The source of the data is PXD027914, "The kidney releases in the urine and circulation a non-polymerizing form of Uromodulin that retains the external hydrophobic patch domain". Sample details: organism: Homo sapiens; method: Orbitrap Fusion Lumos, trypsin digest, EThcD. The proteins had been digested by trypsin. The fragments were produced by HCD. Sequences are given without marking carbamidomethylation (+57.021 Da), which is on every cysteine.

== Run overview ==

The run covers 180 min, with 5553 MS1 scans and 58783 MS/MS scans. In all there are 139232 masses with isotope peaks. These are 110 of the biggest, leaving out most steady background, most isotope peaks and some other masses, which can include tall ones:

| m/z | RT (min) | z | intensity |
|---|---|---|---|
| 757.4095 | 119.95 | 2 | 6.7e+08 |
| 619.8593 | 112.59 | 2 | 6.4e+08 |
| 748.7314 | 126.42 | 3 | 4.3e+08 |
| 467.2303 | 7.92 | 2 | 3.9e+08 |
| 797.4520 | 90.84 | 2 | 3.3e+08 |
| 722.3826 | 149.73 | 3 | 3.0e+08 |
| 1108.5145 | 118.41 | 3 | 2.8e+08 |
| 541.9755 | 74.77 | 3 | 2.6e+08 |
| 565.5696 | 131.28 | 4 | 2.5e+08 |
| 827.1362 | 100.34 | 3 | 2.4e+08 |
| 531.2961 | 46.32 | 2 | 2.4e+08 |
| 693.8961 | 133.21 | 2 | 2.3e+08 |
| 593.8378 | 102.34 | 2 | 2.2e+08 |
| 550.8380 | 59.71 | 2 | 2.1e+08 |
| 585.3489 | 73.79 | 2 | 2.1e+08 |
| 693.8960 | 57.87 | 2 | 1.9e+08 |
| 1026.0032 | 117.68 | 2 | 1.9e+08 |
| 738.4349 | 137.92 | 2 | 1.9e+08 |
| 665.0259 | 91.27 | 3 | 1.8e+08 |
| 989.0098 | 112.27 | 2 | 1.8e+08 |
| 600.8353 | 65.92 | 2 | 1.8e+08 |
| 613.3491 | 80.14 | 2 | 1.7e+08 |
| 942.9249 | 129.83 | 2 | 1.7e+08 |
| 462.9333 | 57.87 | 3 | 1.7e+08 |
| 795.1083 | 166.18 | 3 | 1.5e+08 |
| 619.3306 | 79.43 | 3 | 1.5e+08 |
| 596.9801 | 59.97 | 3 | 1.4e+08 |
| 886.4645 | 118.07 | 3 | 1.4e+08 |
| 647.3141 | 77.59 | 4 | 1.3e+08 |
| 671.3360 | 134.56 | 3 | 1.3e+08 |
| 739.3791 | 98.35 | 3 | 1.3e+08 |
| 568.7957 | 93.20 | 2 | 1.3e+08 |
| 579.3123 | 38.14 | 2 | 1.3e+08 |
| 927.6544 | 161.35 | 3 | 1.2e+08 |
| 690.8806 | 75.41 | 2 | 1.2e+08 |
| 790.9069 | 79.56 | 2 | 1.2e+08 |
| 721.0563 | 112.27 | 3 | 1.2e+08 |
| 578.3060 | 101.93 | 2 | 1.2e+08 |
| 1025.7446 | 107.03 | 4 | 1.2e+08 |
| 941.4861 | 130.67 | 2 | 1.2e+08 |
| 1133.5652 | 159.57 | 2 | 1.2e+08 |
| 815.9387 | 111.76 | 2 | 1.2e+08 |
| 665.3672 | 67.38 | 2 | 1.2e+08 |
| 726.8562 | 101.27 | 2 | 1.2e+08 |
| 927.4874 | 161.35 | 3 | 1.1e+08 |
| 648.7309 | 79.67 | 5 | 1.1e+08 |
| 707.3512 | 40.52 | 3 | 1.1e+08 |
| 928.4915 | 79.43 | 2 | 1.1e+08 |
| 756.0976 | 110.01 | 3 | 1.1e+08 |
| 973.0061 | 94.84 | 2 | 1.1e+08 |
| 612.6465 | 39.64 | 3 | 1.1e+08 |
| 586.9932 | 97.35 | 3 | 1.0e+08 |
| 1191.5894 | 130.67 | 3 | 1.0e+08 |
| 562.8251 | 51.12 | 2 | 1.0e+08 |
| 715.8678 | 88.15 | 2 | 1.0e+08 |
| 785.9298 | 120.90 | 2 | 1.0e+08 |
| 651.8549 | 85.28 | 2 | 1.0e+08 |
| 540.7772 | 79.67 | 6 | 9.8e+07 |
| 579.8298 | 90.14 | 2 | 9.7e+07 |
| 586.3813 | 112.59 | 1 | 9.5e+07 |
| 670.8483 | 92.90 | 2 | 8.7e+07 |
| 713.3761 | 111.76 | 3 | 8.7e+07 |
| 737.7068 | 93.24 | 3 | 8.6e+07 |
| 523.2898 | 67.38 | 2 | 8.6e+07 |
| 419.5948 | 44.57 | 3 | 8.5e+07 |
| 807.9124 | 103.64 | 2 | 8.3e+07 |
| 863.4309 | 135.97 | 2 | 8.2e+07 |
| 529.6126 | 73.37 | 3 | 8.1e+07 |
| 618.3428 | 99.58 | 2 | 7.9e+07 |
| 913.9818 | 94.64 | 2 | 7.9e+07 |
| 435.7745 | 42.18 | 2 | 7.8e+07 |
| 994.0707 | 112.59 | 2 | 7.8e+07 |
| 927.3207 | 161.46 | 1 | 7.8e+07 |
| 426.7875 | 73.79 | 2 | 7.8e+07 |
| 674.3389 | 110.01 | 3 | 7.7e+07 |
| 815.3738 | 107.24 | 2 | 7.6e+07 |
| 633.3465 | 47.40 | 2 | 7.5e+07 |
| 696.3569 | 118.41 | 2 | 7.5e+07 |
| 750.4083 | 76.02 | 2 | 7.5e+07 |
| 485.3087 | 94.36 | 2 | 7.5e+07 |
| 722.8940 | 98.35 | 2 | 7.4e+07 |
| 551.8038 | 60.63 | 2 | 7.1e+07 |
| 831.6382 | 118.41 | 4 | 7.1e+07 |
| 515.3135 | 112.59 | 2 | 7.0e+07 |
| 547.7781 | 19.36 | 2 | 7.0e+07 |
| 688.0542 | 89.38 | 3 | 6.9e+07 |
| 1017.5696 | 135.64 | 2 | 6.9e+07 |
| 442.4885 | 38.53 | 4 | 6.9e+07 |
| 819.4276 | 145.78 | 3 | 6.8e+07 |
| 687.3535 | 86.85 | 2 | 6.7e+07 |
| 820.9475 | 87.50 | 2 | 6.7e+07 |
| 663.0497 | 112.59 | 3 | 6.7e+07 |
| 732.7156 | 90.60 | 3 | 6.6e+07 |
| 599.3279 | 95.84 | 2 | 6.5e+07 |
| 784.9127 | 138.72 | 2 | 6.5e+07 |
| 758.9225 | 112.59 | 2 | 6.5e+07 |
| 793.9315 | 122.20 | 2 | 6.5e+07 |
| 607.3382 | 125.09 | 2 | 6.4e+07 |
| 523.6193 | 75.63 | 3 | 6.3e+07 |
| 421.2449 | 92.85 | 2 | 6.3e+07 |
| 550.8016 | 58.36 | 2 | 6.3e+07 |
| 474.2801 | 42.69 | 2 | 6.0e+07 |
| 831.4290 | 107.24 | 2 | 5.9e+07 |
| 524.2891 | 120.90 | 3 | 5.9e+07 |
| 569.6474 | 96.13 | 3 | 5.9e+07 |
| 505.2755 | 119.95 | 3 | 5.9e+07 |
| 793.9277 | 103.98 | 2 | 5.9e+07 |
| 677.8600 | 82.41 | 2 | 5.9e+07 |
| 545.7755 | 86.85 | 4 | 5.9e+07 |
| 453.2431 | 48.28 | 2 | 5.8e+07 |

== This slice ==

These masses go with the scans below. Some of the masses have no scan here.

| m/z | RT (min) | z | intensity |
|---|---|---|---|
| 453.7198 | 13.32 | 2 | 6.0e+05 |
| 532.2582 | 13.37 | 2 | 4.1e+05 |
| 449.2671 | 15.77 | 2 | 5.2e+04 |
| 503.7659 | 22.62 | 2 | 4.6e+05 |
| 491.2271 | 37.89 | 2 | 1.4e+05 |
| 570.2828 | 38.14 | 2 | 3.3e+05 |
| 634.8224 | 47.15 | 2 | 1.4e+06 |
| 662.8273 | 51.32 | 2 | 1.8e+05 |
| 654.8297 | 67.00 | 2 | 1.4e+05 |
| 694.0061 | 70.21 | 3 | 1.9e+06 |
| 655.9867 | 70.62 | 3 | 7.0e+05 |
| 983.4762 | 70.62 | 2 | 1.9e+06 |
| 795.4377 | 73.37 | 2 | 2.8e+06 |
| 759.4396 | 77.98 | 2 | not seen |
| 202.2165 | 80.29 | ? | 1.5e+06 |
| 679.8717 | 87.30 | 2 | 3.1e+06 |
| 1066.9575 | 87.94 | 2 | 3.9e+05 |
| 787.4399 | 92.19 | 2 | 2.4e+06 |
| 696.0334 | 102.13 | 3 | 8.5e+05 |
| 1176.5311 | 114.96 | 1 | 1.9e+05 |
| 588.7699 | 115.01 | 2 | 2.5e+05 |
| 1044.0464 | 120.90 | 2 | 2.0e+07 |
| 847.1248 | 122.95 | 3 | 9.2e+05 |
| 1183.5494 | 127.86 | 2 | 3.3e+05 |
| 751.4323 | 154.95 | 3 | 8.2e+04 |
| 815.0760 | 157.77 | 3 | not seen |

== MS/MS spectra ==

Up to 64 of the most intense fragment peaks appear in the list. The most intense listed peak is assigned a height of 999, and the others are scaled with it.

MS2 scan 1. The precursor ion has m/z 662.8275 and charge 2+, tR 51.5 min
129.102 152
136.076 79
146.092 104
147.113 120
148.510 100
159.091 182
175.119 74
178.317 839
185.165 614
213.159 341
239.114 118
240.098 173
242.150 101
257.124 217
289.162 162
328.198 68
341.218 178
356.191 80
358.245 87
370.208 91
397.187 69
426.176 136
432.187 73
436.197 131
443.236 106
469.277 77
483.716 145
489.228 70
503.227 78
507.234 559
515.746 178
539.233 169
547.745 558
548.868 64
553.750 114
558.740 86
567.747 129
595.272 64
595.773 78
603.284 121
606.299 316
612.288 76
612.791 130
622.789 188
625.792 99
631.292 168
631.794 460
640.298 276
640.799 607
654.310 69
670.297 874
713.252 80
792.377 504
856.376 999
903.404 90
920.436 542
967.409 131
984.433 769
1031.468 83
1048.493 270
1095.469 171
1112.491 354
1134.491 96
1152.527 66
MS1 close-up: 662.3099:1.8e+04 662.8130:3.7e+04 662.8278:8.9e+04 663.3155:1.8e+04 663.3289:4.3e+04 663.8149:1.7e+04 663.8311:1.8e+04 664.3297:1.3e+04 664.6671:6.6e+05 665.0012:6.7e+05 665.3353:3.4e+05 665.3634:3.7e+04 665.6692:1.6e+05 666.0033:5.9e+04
Marked peaks: 175.119 y1 +R | 289.162 y2 +N | 436.197 y3 +M[Oxidation] | 507.234 y4 +A | 670.297 y5 +Y | 856.376 y6 +W | 984.433 y7 +Q | 1112.491 y8 +Q | 213.159 b2 +VL | 341.218 b3 +Q | 469.277 b4 +Q | 443.236 y4-CH4SO | 606.299 y5-CH4SO | 792.377 y6-CH4SO | 920.436 y7-CH4SO | 967.409 y7-NH3 | 1048.493 y8-CH4SO | 1095.469 y8-NH3 | 185.165 a2 | 654.310 prec-NH3²⁺ | 242.150 LQ internal | 257.124 QQ internal | 370.208 LQQ internal | 136.076 immonium Y | 159.091 immonium W
Candidate peptides: {"VLQQWYAM[Oxidation]NR": "99%"}

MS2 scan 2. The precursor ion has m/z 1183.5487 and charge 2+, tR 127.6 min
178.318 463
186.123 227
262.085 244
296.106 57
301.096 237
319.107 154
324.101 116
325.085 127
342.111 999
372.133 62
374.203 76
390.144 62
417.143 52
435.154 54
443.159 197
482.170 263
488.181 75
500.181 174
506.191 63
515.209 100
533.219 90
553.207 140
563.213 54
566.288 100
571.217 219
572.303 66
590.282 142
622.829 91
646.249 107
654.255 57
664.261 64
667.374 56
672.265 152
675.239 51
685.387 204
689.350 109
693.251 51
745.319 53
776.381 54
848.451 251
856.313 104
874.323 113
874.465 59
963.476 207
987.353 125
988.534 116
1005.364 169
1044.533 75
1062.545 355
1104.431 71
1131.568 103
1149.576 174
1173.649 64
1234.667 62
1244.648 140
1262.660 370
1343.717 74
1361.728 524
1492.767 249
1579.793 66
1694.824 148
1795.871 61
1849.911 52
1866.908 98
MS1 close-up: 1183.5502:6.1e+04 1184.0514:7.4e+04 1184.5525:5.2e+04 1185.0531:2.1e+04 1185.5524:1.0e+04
Marked peaks: 342.111 y2 +CY | 443.159 y3 +T | 500.181 y4 +G | 1104.431 y10 | 374.203 b4 | 572.303 b6 +PT | 685.387 b7 +L | 848.451 b8 +Y | 963.476 b9 +N[Deamidated] | 1062.545 b10 +V | 1149.576 b11 +S | 1262.660 b12 +L | 1866.908 b18 | 324.101 y2-H2O | 482.170 y4-H2O | 667.374 b7-H2O | 1044.533 b10-H2O | 1131.568 b11-H2O | 566.288 b11-H2O²⁺ | 1244.648 b12-H2O | 622.829 b12-H2O²⁺ | 1234.667 a12 | 186.123 GK internal | 262.085 TC internal | 301.096 GTC-H2O internal | 319.107 GTC internal | 435.154 MSDT internal | 590.282 PTLYN[Deamidated] internal | 689.350 PTLYN[Deamidated]V internal
Candidate peptides: {"STGKPTLYN[Deamidated]VSLIMSDTGGTCY": "99%"}

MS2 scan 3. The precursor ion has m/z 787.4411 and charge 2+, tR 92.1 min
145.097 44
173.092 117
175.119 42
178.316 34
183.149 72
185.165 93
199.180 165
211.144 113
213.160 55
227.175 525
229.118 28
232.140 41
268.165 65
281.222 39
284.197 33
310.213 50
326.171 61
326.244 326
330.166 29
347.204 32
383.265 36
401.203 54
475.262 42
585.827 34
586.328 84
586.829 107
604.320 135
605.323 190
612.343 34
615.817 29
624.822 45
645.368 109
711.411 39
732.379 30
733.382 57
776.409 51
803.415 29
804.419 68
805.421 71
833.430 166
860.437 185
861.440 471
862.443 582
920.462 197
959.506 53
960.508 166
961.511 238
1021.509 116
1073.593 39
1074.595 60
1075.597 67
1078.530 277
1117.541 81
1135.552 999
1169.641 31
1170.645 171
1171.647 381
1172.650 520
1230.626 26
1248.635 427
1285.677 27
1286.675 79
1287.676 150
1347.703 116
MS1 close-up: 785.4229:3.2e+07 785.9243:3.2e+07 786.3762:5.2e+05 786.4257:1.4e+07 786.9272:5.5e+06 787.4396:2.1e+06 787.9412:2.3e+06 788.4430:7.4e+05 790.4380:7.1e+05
Marked peaks: 175.119 y1 +R | 347.204 y3 +TA | 475.262 y4 +Q | 645.368 y6 +GL | 776.409 y7 +M | 833.430 y8 +G | 920.462 y9 +S | 1021.509 y10 +T | 1078.530 y11 +G | 1135.552 y12 +G | 1248.635 y13 +I | 624.822 y13²⁺ | 1347.703 y14 +V | 227.175 b2 +LL | 326.244 b3 +V | 1117.541 y12-H2O | 1230.626 y13-H2O | 615.817 y13-H2O²⁺ | 199.180 a2 | 145.097 TA-CO internal | 173.092 TA internal | 185.165 LV-CO internal | 213.160 LV internal | 383.265 LVIG internal
Candidate peptides: {"LLVIGGTSGMGLQTAR": "99%"}

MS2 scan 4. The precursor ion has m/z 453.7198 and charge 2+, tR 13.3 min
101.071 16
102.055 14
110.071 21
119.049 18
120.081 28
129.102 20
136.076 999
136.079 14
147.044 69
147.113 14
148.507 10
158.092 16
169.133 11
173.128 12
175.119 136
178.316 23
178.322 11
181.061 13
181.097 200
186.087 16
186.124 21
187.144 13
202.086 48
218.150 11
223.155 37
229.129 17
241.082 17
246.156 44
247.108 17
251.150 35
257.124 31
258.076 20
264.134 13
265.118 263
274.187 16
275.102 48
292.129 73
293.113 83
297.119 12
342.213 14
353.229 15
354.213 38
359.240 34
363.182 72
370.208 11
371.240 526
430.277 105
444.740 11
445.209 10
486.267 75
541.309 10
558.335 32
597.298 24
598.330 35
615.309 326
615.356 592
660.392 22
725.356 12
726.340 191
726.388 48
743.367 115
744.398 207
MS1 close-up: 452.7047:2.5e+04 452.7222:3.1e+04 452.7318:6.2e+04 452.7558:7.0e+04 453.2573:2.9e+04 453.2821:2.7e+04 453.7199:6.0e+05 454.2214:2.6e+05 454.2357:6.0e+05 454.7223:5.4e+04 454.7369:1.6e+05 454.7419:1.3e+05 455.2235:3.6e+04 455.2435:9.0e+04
Marked peaks: 175.119 y1 +R | 274.187 y2 +V | 371.240 y3 +P | 486.267 y4 +D | 615.309 y5 +E | 743.367 y6 +Q | 292.129 b2 +YQ | 158.092 y1-NH3 | 353.229 y3-H2O | 354.213 y3-NH3 | 597.298 y5-H2O | 725.356 y6-H2O | 726.340 y6-NH3 | 363.182 y6-H2O²⁺ | 275.102 b2-NH3 | 264.134 a2 | 445.209 prec-NH3²⁺ | 101.071 immonium Q | 102.055 immonium E | 136.076 immonium Y
Candidate peptides: {"YQEDPVR": "99%"}
Likely interfering peptide: YEGQAIAR (2+, m/z 454.24): 246.156 y2 | 293.113 b2 | 359.240 y3 | 430.277 y4 | 558.335 y5 | 615.356 y6 | 744.398 y7

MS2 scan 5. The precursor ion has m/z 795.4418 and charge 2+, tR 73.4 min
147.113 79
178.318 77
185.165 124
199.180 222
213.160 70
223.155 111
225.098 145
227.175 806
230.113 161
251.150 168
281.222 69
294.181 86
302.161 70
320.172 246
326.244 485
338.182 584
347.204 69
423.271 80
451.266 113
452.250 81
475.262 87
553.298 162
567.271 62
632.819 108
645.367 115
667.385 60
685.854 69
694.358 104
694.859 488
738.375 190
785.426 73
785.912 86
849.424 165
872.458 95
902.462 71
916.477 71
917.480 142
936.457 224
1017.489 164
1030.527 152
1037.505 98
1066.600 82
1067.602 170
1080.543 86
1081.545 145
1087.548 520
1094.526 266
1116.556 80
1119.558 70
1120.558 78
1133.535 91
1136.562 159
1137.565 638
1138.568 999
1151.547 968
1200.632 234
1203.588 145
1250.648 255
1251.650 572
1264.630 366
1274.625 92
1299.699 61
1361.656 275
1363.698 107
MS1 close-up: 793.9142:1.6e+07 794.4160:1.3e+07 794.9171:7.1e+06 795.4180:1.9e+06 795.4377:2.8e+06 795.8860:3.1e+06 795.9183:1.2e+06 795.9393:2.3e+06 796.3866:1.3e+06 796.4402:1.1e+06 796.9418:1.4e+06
Relative to scan 3, the neutral mass is about 16.00 Da heavier. The peaks in common include that scan's b2, b3, y3, y4 and y6. Shifted by that mass: scan 3's y8 to 849.424, y9 to 936.457, y10 to 1037.505, y11 to 1094.526, y12 to 1151.547.
Marked peaks: 347.204 y3 +TAR | 475.262 y4 +Q | 645.367 y6 +GL | 849.424 y8 +GM[Oxidation] | 936.457 y9 +S | 1037.505 y10 +T | 1094.526 y11 +G | 1151.547 y12 +G | 1264.630 y13 +I | 632.819 y13²⁺ | 1363.698 y14 +V | 227.175 b2 +LL | 326.244 b3 +V | 785.426 y8-CH4SO | 872.458 y9-CH4SO | 1030.527 y11-CH4SO | 1087.548 y12-CH4SO | 1133.535 y12-H2O | 567.271 y12-H2O²⁺ | 1200.632 y13-CH4SO | 1299.699 y14-CH4SO | 199.180 a2
Candidate peptides: {"LLVIGGTSGM[Oxidation]GLQTAR": "99%"}
Likely interfering peptide: ISHLGYSYITGTFK (2+, m/z 793.91): 147.113 y1 | 294.181 y2 | 338.182 b3 | 451.266 b4 | 452.250 y4 | 553.298 y5 | 916.477 y8 | 1136.562 y10

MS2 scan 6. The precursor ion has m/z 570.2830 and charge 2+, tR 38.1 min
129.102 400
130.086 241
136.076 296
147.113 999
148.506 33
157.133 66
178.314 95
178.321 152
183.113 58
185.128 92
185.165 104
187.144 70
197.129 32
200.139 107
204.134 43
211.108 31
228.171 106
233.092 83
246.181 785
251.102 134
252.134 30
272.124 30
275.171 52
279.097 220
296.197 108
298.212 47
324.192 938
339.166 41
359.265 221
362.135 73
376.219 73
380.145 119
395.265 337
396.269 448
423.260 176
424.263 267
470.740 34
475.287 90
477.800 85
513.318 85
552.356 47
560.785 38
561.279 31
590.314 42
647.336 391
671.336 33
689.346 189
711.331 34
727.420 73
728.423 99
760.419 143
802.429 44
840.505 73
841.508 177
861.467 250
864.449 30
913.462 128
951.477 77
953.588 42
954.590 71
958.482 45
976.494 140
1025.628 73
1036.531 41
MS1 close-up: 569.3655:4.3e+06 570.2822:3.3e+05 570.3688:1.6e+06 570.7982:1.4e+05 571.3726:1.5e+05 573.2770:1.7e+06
Marked peaks: 147.113 y1 +K | 275.171 y2 +Q | 376.219 y3 +T | 475.287 y4 +V | 590.314 y5 +D | 647.336 y6 +G | 760.419 y7 +L | 861.467 y8 +T | 976.494 y9 +D | 279.097 b2 +YD | 380.145 b3 +T | 129.102 y1-H2O | 130.086 y1-NH3 | 958.482 y9-H2O | 362.135 b3-H2O | 251.102 a2 | 561.279 prec-H2O²⁺ | 272.124 GDV internal | 136.076 immonium Y
Candidate peptides: {"YDTLGDVTQK": "99%"}

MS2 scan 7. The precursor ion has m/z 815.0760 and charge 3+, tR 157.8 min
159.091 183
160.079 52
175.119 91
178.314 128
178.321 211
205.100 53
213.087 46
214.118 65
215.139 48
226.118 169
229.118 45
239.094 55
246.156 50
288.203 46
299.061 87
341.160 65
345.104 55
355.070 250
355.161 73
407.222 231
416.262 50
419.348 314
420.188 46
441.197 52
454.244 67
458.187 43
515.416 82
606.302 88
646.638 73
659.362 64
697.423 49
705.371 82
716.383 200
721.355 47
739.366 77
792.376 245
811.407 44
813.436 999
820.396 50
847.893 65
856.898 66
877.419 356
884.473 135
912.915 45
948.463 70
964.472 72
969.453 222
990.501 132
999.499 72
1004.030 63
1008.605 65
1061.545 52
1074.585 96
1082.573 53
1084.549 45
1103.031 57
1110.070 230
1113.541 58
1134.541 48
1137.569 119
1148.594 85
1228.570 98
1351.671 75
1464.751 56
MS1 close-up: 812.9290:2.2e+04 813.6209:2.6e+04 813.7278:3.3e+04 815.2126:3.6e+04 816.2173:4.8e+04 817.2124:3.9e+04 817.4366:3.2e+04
Marked peaks: 175.119 y1 +R | 246.156 y2 +A | 416.262 y4 +AV | 659.362 y6 +GW | 716.383 y7 +G | 813.436 y8 +P | 407.222 y8²⁺ | 884.473 y9 +A | 999.499 y10 +D | 1113.541 y11 +N | 1228.570 y12 +D | 1084.549 b10-H2O | 205.100 a2 | 226.118 APG internal | 341.160 PGW internal | 345.104 DND internal | 454.244 PGWI internal | 458.187 LDND internal | 159.091 immonium W
Candidate peptides: {"MTPGWITTTLLDNDAPGGWAVAR": "90%"}

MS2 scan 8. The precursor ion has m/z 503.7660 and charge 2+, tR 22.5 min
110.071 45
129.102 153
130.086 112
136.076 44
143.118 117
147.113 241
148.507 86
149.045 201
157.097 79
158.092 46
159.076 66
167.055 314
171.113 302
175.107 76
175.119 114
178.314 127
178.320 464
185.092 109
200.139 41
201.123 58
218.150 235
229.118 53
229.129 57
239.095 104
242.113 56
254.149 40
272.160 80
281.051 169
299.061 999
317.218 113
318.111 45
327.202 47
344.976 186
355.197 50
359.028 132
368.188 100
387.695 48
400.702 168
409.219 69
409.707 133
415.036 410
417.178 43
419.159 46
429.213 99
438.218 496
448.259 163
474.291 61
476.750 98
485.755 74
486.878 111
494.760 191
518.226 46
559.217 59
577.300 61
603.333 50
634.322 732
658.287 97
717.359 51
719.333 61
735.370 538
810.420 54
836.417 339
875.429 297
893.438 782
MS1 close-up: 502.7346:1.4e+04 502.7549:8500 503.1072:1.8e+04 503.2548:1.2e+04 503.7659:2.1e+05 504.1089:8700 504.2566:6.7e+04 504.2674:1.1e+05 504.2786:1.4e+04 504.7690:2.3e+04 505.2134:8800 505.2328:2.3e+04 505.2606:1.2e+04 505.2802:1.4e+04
Marked peaks: 147.113 y1 +K | 218.150 y2 +A | 317.218 y3 +V | 448.259 y4 +M | 577.300 y5 +E | 634.322 y6 +G | 735.370 y7 +T | 368.188 y7²⁺ | 836.417 y8 +T | 893.438 y9 +G | 171.113 b2 +LG | 272.160 b3 +T | 129.102 y1-H2O | 130.086 y1-NH3 | 200.139 y2-H2O | 201.123 y2-NH3 | 717.359 y7-H2O | 409.707 y8-H2O²⁺ | 875.429 y9-H2O | 438.218 y9-H2O²⁺ | 254.149 b3-H2O | 355.197 b4-H2O | 143.118 a2 | 494.760 prec-H2O²⁺ | 159.076 GT internal | 318.111 GEM internal | 417.178 GEMV internal | 419.159 TGEM internal
Candidate peptides: {"LGTTGEMVAK": "99%"}

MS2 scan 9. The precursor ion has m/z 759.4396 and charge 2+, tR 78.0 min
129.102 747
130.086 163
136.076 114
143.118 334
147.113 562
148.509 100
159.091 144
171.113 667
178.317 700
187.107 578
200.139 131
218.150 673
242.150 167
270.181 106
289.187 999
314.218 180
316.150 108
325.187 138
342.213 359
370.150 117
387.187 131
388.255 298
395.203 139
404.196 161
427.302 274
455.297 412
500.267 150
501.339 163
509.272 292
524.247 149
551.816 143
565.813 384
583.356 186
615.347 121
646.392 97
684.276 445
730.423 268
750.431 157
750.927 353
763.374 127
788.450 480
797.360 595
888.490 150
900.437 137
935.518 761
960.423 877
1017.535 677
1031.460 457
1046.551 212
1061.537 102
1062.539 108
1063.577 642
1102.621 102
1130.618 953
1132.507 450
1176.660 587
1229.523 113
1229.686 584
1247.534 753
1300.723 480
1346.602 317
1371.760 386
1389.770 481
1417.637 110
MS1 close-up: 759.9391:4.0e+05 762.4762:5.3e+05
Marked peaks: 147.113 y1 +K | 218.150 y2 +A | 289.187 y3 +A | 388.255 y4 +V | 501.339 y5 +L | 788.450 y8 +GTE | 935.518 y9 +F | 1063.577 y10 +Q | 1176.660 y11 +L | 1389.770 y14 +GGV | 342.213 b4 | 455.297 b5 +L | 583.356 b6 +Q | 730.423 b7 +F | 888.490 b9 +GT | 1017.535 b10 +E | 509.272 b10²⁺ | 1130.618 b11 +L | 565.813 b11²⁺ | 1229.686 b12 +V | 615.347 b12²⁺ | 1300.723 b13 +A | 1371.760 b14 +A | 129.102 y1-H2O | 130.086 y1-NH3 | 200.139 y2-H2O | 1046.551 y10-NH3 | 325.187 b4-NH3 | 500.267 b10-H2O²⁺ | 314.218 a4 | 427.302 a5 | 1102.621 a11 | 750.431 prec-H2O²⁺ | 750.927 prec-NH3²⁺ | 143.118 VA-CO internal | 171.113 VA internal | 242.150 LQ internal | 270.181 GVL internal
Candidate peptides: {"KGGVLQFGTELVAAK": "99%"}

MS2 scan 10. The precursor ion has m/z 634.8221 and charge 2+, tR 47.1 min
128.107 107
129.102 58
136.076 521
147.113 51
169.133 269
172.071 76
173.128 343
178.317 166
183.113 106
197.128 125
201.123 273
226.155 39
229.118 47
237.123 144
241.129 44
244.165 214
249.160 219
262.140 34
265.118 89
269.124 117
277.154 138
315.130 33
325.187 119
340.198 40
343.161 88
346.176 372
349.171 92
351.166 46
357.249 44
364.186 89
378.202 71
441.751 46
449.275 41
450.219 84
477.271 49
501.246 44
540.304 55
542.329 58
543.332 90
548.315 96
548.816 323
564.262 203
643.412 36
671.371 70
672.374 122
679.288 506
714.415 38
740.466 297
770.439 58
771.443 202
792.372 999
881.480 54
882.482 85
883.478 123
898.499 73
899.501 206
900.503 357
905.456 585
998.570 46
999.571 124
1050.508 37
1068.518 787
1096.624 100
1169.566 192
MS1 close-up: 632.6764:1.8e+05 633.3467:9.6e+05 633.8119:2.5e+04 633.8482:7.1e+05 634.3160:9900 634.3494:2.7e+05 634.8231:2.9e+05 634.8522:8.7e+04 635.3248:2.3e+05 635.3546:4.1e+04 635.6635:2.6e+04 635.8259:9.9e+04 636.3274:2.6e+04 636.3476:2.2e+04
Marked peaks: 147.113 y1 +K | 262.140 y2 +D | 349.171 y3 +S | 450.219 y4 +T | 564.262 y5 +N | 679.288 y6 +D | 792.372 y7 +I | 905.456 y8 +L | 1068.518 y9 +Y | 1169.566 y10 +T | 201.123 b2 +VT | 364.186 b3 +Y | 477.271 b4 +L | 129.102 y1-H2O | 1050.508 y9-H2O | 183.113 b2-H2O | 346.176 b3-H2O | 173.128 a2 | 449.275 a4 | 229.118 ID internal | 237.123 TY-CO internal | 249.160 YL-CO internal | 265.118 TY internal | 277.154 YL internal | 343.161 IDN internal | 378.202 TYL internal | 136.076 immonium Y
Candidate peptides: {"VTYLIDNTSDK": "99%"}
Likely interfering peptide: GNPVQVEGQLPK (2+, m/z 633.35): 172.071 b2 | 244.165 y2 | 269.124 b3 | 357.249 y3 | 542.329 y5 | 671.371 y6 | 770.439 y7 | 898.499 y8

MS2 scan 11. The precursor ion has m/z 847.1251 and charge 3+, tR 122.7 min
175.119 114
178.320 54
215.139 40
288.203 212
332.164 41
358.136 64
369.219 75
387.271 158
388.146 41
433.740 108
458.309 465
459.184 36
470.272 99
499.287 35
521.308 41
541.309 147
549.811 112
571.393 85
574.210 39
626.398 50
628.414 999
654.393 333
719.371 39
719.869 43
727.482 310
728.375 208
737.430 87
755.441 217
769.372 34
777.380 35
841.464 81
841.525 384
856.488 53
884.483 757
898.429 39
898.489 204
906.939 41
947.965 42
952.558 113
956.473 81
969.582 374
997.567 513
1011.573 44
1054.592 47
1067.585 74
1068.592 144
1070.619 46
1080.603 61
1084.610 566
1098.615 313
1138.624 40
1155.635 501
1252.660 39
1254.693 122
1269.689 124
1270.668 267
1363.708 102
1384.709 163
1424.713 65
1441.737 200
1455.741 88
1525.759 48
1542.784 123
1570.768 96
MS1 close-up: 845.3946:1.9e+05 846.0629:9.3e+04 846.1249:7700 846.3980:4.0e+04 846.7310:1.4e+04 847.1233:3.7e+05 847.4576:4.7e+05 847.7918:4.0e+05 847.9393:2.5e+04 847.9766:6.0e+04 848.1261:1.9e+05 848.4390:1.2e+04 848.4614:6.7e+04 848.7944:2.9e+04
Marked peaks: 175.119 y1 +R | 288.203 y2 +L | 387.271 y3 +V | 458.309 y4 +A | 571.393 y5 +I | 628.414 y6 +G | 727.482 y7 +V | 841.525 y8 +N | 969.582 y9 +Q | 1084.610 y10 +D | 1269.689 y12 +NA | 1441.737 y14 +GD | 1542.784 y15 +T | 470.272 b4 | 541.309 b5 +A | 654.393 b6 +L | 755.441 b7 +T | 884.483 b8 +E | 997.567 b9 +L | 499.287 b9²⁺ | 1098.615 b10 +T | 549.811 b10²⁺ | 1155.635 b11 +G | 1270.668 b12 +D | 1384.709 b13 +N | 1455.741 b14 +A | 728.375 b14²⁺ | 1570.768 b15 +D | 906.939 b17²⁺ +QN | 956.473 b18²⁺ +V | 952.558 y9-NH3 | 1067.585 y10-NH3 | 1424.713 y14-NH3 | 1525.759 y15-NH3 | 737.430 b7-H2O | 369.219 b7-H2O²⁺ | 433.740 b8-H2O²⁺ | 1080.603 b10-H2O | 1252.660 b12-H2O | 719.371 b14-H2O²⁺ | 719.869 b14-NH3²⁺ | 777.380 b15-NH3²⁺ | 898.429 b17-NH3²⁺ | 947.965 b18-NH3²⁺ | 626.398 a6 | 856.488 a8 | 1070.619 a10 | 215.139 LT internal | 358.136 DQN internal | 388.146 TGDN internal
Candidate peptides: {"RALEALTELTGDNADQNVGIAVLR": "99%"}

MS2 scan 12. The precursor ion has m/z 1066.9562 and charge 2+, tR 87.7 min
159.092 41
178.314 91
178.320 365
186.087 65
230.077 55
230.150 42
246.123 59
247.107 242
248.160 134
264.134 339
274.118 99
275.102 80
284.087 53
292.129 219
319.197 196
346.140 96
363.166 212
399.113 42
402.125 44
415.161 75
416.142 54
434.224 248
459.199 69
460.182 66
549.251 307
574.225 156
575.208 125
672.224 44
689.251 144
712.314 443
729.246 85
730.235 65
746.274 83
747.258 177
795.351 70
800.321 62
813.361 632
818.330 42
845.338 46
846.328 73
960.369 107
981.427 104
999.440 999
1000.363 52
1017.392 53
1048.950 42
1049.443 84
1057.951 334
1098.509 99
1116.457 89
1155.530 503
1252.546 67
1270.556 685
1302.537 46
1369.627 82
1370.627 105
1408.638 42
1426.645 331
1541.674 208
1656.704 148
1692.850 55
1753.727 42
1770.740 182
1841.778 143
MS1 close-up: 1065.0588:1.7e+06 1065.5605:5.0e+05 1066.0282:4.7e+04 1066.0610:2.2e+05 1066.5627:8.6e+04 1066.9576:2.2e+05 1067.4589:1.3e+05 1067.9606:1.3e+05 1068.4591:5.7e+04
Marked peaks: no assignments
Candidate peptides: unidentified

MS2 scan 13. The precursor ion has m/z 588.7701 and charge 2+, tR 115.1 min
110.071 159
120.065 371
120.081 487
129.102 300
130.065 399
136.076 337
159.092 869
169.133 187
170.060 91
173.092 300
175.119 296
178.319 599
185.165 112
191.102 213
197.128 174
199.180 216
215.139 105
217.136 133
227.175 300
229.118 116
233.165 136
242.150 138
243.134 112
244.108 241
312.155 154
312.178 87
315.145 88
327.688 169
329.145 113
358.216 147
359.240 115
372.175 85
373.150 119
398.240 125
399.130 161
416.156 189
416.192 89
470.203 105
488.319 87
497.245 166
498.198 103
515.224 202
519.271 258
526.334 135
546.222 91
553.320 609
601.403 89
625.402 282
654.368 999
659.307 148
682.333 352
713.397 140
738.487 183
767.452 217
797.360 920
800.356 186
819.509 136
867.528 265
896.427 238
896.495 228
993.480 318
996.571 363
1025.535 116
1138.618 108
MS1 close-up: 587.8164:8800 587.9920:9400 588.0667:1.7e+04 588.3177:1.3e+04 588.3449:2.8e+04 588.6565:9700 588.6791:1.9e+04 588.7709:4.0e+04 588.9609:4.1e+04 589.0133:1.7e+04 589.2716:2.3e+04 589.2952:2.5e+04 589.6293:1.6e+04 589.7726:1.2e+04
Marked peaks: 120.065 y1 +T | 191.102 y2 +A | 244.108 b2 +WG | 416.156 b4 +GD | 515.224 b5 +V | 800.356 b8 +VEG | 173.092 y2-H2O | 416.192 y4-H2O | 159.092 immonium W
Candidate peptides: {"WGGDVVEGWAT": "95%"}

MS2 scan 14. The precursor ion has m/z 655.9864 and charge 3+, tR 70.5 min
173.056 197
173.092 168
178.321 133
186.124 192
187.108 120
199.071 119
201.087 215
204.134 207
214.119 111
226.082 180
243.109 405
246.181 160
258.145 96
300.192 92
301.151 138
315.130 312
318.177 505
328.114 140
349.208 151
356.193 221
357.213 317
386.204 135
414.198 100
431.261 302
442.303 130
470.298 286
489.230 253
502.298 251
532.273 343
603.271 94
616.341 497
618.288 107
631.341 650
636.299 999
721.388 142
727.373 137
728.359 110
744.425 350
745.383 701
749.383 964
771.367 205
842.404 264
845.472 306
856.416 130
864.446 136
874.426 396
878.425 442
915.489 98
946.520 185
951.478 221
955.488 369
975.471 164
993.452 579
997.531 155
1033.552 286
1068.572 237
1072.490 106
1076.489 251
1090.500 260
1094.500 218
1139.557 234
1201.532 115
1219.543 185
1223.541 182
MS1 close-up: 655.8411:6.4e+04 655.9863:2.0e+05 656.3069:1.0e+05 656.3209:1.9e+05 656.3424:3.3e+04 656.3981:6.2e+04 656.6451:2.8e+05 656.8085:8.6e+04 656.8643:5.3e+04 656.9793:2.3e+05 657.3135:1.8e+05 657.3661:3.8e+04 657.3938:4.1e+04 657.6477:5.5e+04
Marked peaks: 246.181 y2 +VK | 532.273 y5 +NGD | 631.341 y6 +V | 744.425 y7 +L | 845.472 y8 +T | 946.520 y9 +T | 1033.552 y10 +S | 201.087 b2 +AE | 315.130 b3 +N | 414.198 b4 +V | 874.426 y17-H2O²⁺ | 173.092 a2 | 386.204 a4
Candidate peptides: {"AENVGETTMSTTLVNGDVK": "99%"}
Likely interfering peptide: NQILAGFEYQK (2+, m/z 655.84): 243.109 b2 | 356.193 b3 | 771.367 y6 | 842.404 y7 | 955.488 y8 | 1068.572 y9

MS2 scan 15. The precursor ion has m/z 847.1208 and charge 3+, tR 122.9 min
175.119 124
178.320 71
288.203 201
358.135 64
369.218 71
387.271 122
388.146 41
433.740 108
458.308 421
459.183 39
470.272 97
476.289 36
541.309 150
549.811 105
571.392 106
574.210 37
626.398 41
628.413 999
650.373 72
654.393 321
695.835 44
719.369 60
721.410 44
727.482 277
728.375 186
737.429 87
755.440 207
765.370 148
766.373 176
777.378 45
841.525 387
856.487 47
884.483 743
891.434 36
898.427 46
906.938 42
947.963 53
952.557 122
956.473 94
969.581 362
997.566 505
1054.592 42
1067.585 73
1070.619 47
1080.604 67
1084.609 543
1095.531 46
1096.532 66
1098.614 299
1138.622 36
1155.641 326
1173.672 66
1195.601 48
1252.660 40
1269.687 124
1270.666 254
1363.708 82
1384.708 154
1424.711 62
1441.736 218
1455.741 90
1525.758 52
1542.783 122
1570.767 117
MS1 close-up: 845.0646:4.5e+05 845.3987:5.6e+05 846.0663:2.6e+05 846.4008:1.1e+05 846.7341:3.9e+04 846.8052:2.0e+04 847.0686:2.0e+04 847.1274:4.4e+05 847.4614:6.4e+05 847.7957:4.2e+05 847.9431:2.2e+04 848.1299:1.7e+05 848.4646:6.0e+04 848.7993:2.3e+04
The same precursor as scan 11 and at about the same time. Recurring here: scan 11's y6, y7, y8, y9, y10, y12, y14 and y15.
Marked peaks: 175.119 y1 +R | 288.203 y2 +L | 387.271 y3 +V | 458.308 y4 +A | 571.392 y5 +I | 628.413 y6 +G | 727.482 y7 +V | 841.525 y8 +N | 969.581 y9 +Q | 1084.609 y10 +D | 1269.687 y12 +NA | 1441.736 y14 +GD | 1542.783 y15 +T | 470.272 b4 | 541.309 b5 +A | 654.393 b6 +L | 755.440 b7 +T | 884.483 b8 +E | 997.566 b9 +L | 1098.614 b10 +T | 549.811 b10²⁺ | 1155.641 b11 +G | 1270.666 b12 +D | 1384.708 b13 +N | 1455.741 b14 +A | 728.375 b14²⁺ | 1570.767 b15 +D | 906.938 b17²⁺ +QN | 956.473 b18²⁺ +V | 952.557 y9-NH3 | 1067.585 y10-NH3 | 1424.711 y14-NH3 | 1525.758 y15-NH3 | 737.429 b7-H2O | 369.218 b7-H2O²⁺ | 433.740 b8-H2O²⁺ | 1080.604 b10-H2O | 1252.660 b12-H2O | 719.369 b14-H2O²⁺ | 777.378 b15-NH3²⁺ | 898.427 b17-NH3²⁺ | 947.963 b18-NH3²⁺ | 626.398 a6 | 856.487 a8 | 1070.619 a10 | 358.135 DQN internal | 388.146 TGDN internal
Candidate peptides: {"RALEALTELTGDNADQNVGIAVLR": "99%"}

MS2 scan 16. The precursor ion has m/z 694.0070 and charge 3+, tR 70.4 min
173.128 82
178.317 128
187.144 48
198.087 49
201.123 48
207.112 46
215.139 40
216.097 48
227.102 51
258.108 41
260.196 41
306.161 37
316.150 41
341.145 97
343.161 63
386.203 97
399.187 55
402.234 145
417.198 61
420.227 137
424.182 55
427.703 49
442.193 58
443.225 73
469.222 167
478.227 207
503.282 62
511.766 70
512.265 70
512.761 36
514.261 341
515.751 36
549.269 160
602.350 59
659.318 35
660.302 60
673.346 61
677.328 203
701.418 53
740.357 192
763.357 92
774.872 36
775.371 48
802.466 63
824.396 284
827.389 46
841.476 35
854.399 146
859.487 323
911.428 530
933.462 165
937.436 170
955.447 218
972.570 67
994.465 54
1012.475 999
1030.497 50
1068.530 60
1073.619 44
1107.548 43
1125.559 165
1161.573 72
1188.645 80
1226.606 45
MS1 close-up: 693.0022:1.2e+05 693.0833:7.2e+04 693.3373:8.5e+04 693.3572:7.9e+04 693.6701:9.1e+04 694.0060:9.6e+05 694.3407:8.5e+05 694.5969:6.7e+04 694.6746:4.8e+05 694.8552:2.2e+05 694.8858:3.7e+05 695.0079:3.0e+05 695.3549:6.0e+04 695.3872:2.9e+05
Marked peaks: 260.196 y2 +LK | 420.227 y3 +C | 549.269 y4 +E | 677.328 y5 +Q | 824.396 y6 +F | 911.428 y7 +S | 1012.475 y8 +T | 1125.559 y9 +L | 1226.606 y10 +T | 443.225 b5 | 514.261 b6 +A | 306.161 b7²⁺ +P | 740.357 b8 +E | 854.399 b9 +N | 427.703 b9²⁺ | 955.447 b10 +T | 478.227 b10²⁺ | 1068.530 b11 +L | 659.318 y5-H2O | 660.302 y5-NH3 | 994.465 y8-H2O | 1107.548 y9-H2O | 774.872 y13-H2O²⁺ | 937.436 b10-H2O | 469.222 b10-H2O²⁺ | 187.144 TL-CO internal | 198.087 NT-H2O internal | 215.139 TL internal | 216.097 NT internal | 227.102 PE internal | 258.108 QE internal | 341.145 PEN internal | 386.203 AKGE internal | 442.193 PENT internal | 775.371 y13-H2O²⁺+i
Candidate peptides: {"GAKGEAPENTLTSFQECLK": "99%"}

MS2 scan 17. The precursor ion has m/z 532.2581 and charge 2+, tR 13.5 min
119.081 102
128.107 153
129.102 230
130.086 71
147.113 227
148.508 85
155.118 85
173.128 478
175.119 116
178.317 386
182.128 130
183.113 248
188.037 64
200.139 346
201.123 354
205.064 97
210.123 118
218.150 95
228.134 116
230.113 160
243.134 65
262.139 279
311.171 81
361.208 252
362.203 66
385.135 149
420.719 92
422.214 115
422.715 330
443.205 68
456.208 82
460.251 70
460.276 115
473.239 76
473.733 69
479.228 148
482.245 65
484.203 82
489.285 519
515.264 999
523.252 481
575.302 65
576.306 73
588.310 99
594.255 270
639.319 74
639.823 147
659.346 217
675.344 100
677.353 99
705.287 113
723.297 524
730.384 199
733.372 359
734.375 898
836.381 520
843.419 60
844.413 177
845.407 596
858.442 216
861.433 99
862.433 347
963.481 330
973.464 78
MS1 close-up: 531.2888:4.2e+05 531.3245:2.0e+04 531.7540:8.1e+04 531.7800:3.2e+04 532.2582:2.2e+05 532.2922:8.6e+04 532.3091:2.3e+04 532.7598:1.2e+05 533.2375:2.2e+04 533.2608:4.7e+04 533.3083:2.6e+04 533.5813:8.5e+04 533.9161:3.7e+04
Marked peaks: 147.113 y1 +K | 218.150 y2 +A | 479.228 y4 +TC | 594.255 y5 +D | 723.297 y6 +E | 836.381 y7 +I | 228.134 b2 +QV | 129.102 y1-H2O | 130.086 y1-NH3 | 201.123 y2-NH3 | 705.287 y6-H2O | 210.123 b2-H2O | 200.139 a2 | 523.252 prec-H2O²⁺
Candidate peptides: {"QVIEDTCAK": "99%"}
Likely interfering peptide: VTQGTDVVDK (2+, m/z 531.28): 262.139 y2 | 361.208 y3 | 460.276 y4 | 575.302 y5 | 733.372 y7 | 861.433 y8

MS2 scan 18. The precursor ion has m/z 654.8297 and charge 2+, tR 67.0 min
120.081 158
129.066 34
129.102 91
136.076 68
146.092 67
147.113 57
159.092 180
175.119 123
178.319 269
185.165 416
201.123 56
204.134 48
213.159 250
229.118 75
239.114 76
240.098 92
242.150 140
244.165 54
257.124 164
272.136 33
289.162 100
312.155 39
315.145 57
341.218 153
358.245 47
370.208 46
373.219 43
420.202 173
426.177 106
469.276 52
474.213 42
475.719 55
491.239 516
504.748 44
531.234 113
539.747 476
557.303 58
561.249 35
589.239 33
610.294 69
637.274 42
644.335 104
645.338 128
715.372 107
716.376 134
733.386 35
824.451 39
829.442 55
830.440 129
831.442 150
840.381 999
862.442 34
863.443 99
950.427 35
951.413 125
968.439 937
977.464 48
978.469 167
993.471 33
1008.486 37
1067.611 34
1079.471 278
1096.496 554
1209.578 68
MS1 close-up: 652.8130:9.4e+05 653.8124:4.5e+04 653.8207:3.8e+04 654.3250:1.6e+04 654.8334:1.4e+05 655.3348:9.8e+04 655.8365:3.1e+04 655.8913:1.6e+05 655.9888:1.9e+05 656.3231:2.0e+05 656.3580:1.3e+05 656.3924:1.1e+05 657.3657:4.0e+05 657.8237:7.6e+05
Compared with scan 1, the neutral mass is about 16.00 Da lighter. Shared peaks include scan 1's b2, b3, b4, y1 and y2. Moved by the same mass: scan 1's y3 to 420.202, y4 to 491.239, y6 to 840.381, y7 to 968.439, y8 to 1096.496.
Marked peaks: 175.119 y1 +R | 289.162 y2 +N | 420.202 y3 +M | 491.239 y4 +A | 840.381 y6 +WY | 968.439 y7 +Q | 1096.496 y8 +Q | 1209.578 y9 +L | 213.159 b2 +VL | 341.218 b3 +Q | 469.276 b4 +Q | 272.136 y2-NH3 | 474.213 y4-NH3 | 637.274 y5-NH3 | 951.413 y7-NH3 | 1079.471 y8-NH3 | 185.165 a2 | 242.150 LQ internal | 257.124 QQ internal | 315.145 QW internal | 370.208 LQQ internal | 136.076 immonium Y | 159.092 immonium W
Candidate peptides: {"VLQQWYAMNR": "99%"}

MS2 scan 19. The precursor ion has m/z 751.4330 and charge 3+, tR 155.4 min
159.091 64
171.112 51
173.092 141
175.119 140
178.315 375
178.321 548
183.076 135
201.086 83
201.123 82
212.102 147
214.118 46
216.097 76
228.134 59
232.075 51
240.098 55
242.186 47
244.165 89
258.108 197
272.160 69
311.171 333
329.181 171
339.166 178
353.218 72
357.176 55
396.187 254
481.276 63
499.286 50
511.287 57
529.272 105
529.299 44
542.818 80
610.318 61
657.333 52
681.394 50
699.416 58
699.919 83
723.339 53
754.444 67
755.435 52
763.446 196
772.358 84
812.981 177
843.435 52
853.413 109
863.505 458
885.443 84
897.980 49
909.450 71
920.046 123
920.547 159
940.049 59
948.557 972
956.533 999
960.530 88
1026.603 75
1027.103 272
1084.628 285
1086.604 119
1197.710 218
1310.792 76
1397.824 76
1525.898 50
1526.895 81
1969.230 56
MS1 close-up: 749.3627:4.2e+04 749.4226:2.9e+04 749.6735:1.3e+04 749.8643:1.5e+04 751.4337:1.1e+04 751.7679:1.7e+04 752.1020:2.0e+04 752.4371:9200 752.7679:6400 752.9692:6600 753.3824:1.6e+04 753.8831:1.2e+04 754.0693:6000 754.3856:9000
Marked peaks: 175.119 y1 +R | 956.533 y8 | 1084.628 y9 +K | 542.818 y9²⁺ | 1197.710 y10 +L | 1310.792 y11 +L | 1397.824 y12 +S | 699.416 y12²⁺ | 1525.898 y13 +Q | 763.446 y13²⁺ | 812.981 y14²⁺ +V | 863.505 y15²⁺ +T | 920.046 y16²⁺ +L | 948.557 y17²⁺ +G | 1026.603 y19²⁺ +GV | 201.086 b2 +EA | 258.108 b3 +G | 357.176 b4 +V | 754.444 y13-H2O²⁺ | 940.049 y17-NH3²⁺ | 183.076 b2-H2O | 240.098 b3-H2O | 339.166 b4-H2O | 396.187 b5-H2O | 610.318 b7-H2O | 173.092 a2 | 329.181 a4 | 171.112 GL internal | 201.123 TV internal | 214.118 GVG internal | 216.097 QS internal | 228.134 VQ internal | 242.186 LK internal | 272.160 GLT internal | 699.919 y12²⁺+i | 920.547 y16²⁺+i | 1526.895 y13+i
Candidate peptides: {"EAGVGLTVQSLLKPMQQILAR": "99%"}

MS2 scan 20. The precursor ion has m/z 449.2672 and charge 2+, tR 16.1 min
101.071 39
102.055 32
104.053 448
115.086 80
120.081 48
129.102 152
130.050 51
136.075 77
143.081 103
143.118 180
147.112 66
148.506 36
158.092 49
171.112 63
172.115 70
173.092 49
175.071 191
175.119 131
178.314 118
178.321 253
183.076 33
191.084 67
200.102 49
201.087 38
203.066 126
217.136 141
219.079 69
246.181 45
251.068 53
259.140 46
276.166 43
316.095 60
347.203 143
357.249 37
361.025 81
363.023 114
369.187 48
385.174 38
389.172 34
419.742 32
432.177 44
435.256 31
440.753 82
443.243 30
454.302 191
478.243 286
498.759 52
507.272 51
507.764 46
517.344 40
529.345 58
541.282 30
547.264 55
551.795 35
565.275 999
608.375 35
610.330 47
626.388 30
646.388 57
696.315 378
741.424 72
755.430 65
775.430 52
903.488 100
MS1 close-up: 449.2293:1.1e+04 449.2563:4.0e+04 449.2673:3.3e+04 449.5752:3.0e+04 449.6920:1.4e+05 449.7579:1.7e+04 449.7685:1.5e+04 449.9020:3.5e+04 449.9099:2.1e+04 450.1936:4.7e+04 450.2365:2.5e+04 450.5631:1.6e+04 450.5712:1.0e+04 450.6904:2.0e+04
Marked peaks: 175.119 y1 +R | 529.345 y4 +LQI | 741.424 y6 +PD | 369.187 b3 +RPD | 610.330 b5 +LQ | 158.092 y1-NH3 | 440.753 prec-NH3²⁺ | 101.071 immonium Q
Candidate peptides: {"RPDLQIR": "30%", "other": "70%"}
Likely interfering peptide: AAEATPPIK (2+, m/z 449.26): 143.081 b2 | 147.112 y1 | 357.249 y3 | 454.302 y4 | 626.388 y6 | 755.430 y7

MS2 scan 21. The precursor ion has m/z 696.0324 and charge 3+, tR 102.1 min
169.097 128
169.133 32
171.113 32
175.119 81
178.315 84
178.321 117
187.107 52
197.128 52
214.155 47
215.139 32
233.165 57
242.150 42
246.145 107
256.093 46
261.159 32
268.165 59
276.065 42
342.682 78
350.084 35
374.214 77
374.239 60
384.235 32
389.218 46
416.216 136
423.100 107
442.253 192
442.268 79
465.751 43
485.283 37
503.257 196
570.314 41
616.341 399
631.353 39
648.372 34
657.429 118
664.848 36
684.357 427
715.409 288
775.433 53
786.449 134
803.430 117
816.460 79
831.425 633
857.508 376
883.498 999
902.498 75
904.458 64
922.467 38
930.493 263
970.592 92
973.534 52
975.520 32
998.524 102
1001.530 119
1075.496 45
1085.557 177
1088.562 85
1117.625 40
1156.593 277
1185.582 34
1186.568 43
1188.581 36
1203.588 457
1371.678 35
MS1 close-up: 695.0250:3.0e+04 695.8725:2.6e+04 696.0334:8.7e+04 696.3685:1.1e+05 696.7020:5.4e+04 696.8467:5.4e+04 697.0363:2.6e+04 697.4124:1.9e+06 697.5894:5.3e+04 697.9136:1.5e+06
Marked peaks: 175.119 y1 +R | 374.214 y3 +QA | 503.257 y4 +E | 616.341 y5 +I | 715.409 y6 +V | 786.449 y7 +A | 883.498 y8 +P | 442.253 y8²⁺ | 998.524 y9 +D | 1085.557 y10 +S | 1156.593 y11 +A | 384.235 b3 +RIN | 570.314 b4 +W | 684.357 b5 +N | 342.682 b5²⁺ | 831.425 b6 +F | 416.216 b6²⁺ | 930.493 b7 +V | 465.751 b7²⁺ | 1001.530 b8 +A | 1088.562 b9 +S | 1203.588 b10 +D | 1371.678 b12 +PA | 1185.582 b10-H2O | 1186.568 b10-NH3 | 803.430 a6 | 902.498 a7 | 973.534 a8 | 169.097 PA internal | 171.113 VA internal | 268.165 PAV internal
Candidate peptides: {"RINWNFVASDPAVIEQAR": "99%"}

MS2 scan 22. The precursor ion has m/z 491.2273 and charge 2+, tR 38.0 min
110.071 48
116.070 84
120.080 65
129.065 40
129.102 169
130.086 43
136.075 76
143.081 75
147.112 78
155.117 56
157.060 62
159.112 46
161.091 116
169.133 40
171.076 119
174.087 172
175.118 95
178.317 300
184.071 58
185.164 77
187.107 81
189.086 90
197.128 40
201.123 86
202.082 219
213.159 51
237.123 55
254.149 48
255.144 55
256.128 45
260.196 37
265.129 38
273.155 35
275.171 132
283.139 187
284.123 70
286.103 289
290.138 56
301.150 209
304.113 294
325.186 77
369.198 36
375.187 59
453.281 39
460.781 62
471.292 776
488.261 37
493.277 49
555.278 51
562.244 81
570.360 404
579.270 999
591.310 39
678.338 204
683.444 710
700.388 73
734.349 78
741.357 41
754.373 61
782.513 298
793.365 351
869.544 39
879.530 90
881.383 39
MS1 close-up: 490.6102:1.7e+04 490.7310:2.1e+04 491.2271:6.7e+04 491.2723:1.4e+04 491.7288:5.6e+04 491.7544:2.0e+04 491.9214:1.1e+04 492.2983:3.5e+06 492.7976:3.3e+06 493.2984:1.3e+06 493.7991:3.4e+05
Marked peaks: 175.118 y1 +R | 579.270 y4 +PCF | 290.138 y4²⁺ | 678.338 y5 +V | 793.365 y6 +D | 189.086 b2 +ST | 304.113 b3 +D | 562.244 y4-NH3 | 171.076 b2-H2O | 286.103 b3-H2O | 161.091 a2 | 120.080 immonium F
Candidate peptides: {"STDVPCFR": "99%"}

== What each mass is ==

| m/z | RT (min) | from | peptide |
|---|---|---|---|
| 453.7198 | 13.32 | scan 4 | YQEDPVR |
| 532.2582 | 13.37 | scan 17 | QVIEDTCAK |
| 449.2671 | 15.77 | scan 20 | RPDLQIR (only a guess) |
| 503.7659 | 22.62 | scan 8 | LGTTGEMVAK |
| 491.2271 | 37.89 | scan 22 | STDVPCFR |
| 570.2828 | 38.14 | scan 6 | YDTLGDVTQK |
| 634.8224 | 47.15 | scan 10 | VTYLIDNTSDK |
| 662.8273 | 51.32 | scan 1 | VLQQWYAM[Oxidation]NR |
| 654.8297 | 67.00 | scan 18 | VLQQWYAMNR |
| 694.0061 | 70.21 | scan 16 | GAKGEAPENTLTSFQECLK |
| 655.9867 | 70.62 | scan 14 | AENVGETTMSTTLVNGDVK |
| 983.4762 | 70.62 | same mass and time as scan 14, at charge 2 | AENVGETTMSTTLVNGDVK |
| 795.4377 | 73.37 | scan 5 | LLVIGGTSGM[Oxidation]GLQTAR |
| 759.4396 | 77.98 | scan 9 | KGGVLQFGTELVAAK |
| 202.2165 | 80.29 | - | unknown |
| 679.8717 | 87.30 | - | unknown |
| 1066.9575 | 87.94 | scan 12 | unknown |
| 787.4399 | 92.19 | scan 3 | LLVIGGTSGMGLQTAR |
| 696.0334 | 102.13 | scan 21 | RINWNFVASDPAVIEQAR |
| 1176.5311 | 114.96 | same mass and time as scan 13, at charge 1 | WGGDVVEGWAT |
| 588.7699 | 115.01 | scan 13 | WGGDVVEGWAT |
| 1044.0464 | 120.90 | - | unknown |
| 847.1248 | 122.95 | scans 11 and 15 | RALEALTELTGDNADQNVGIAVLR |
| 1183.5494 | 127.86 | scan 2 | STGKPTLYN[Deamidated]VSLIMSDTGGTCY |
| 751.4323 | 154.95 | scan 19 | EAGVGLTVQSLLKPMQQILAR |
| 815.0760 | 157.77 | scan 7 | MTPGWITTTLLDNDAPGGWAVAR |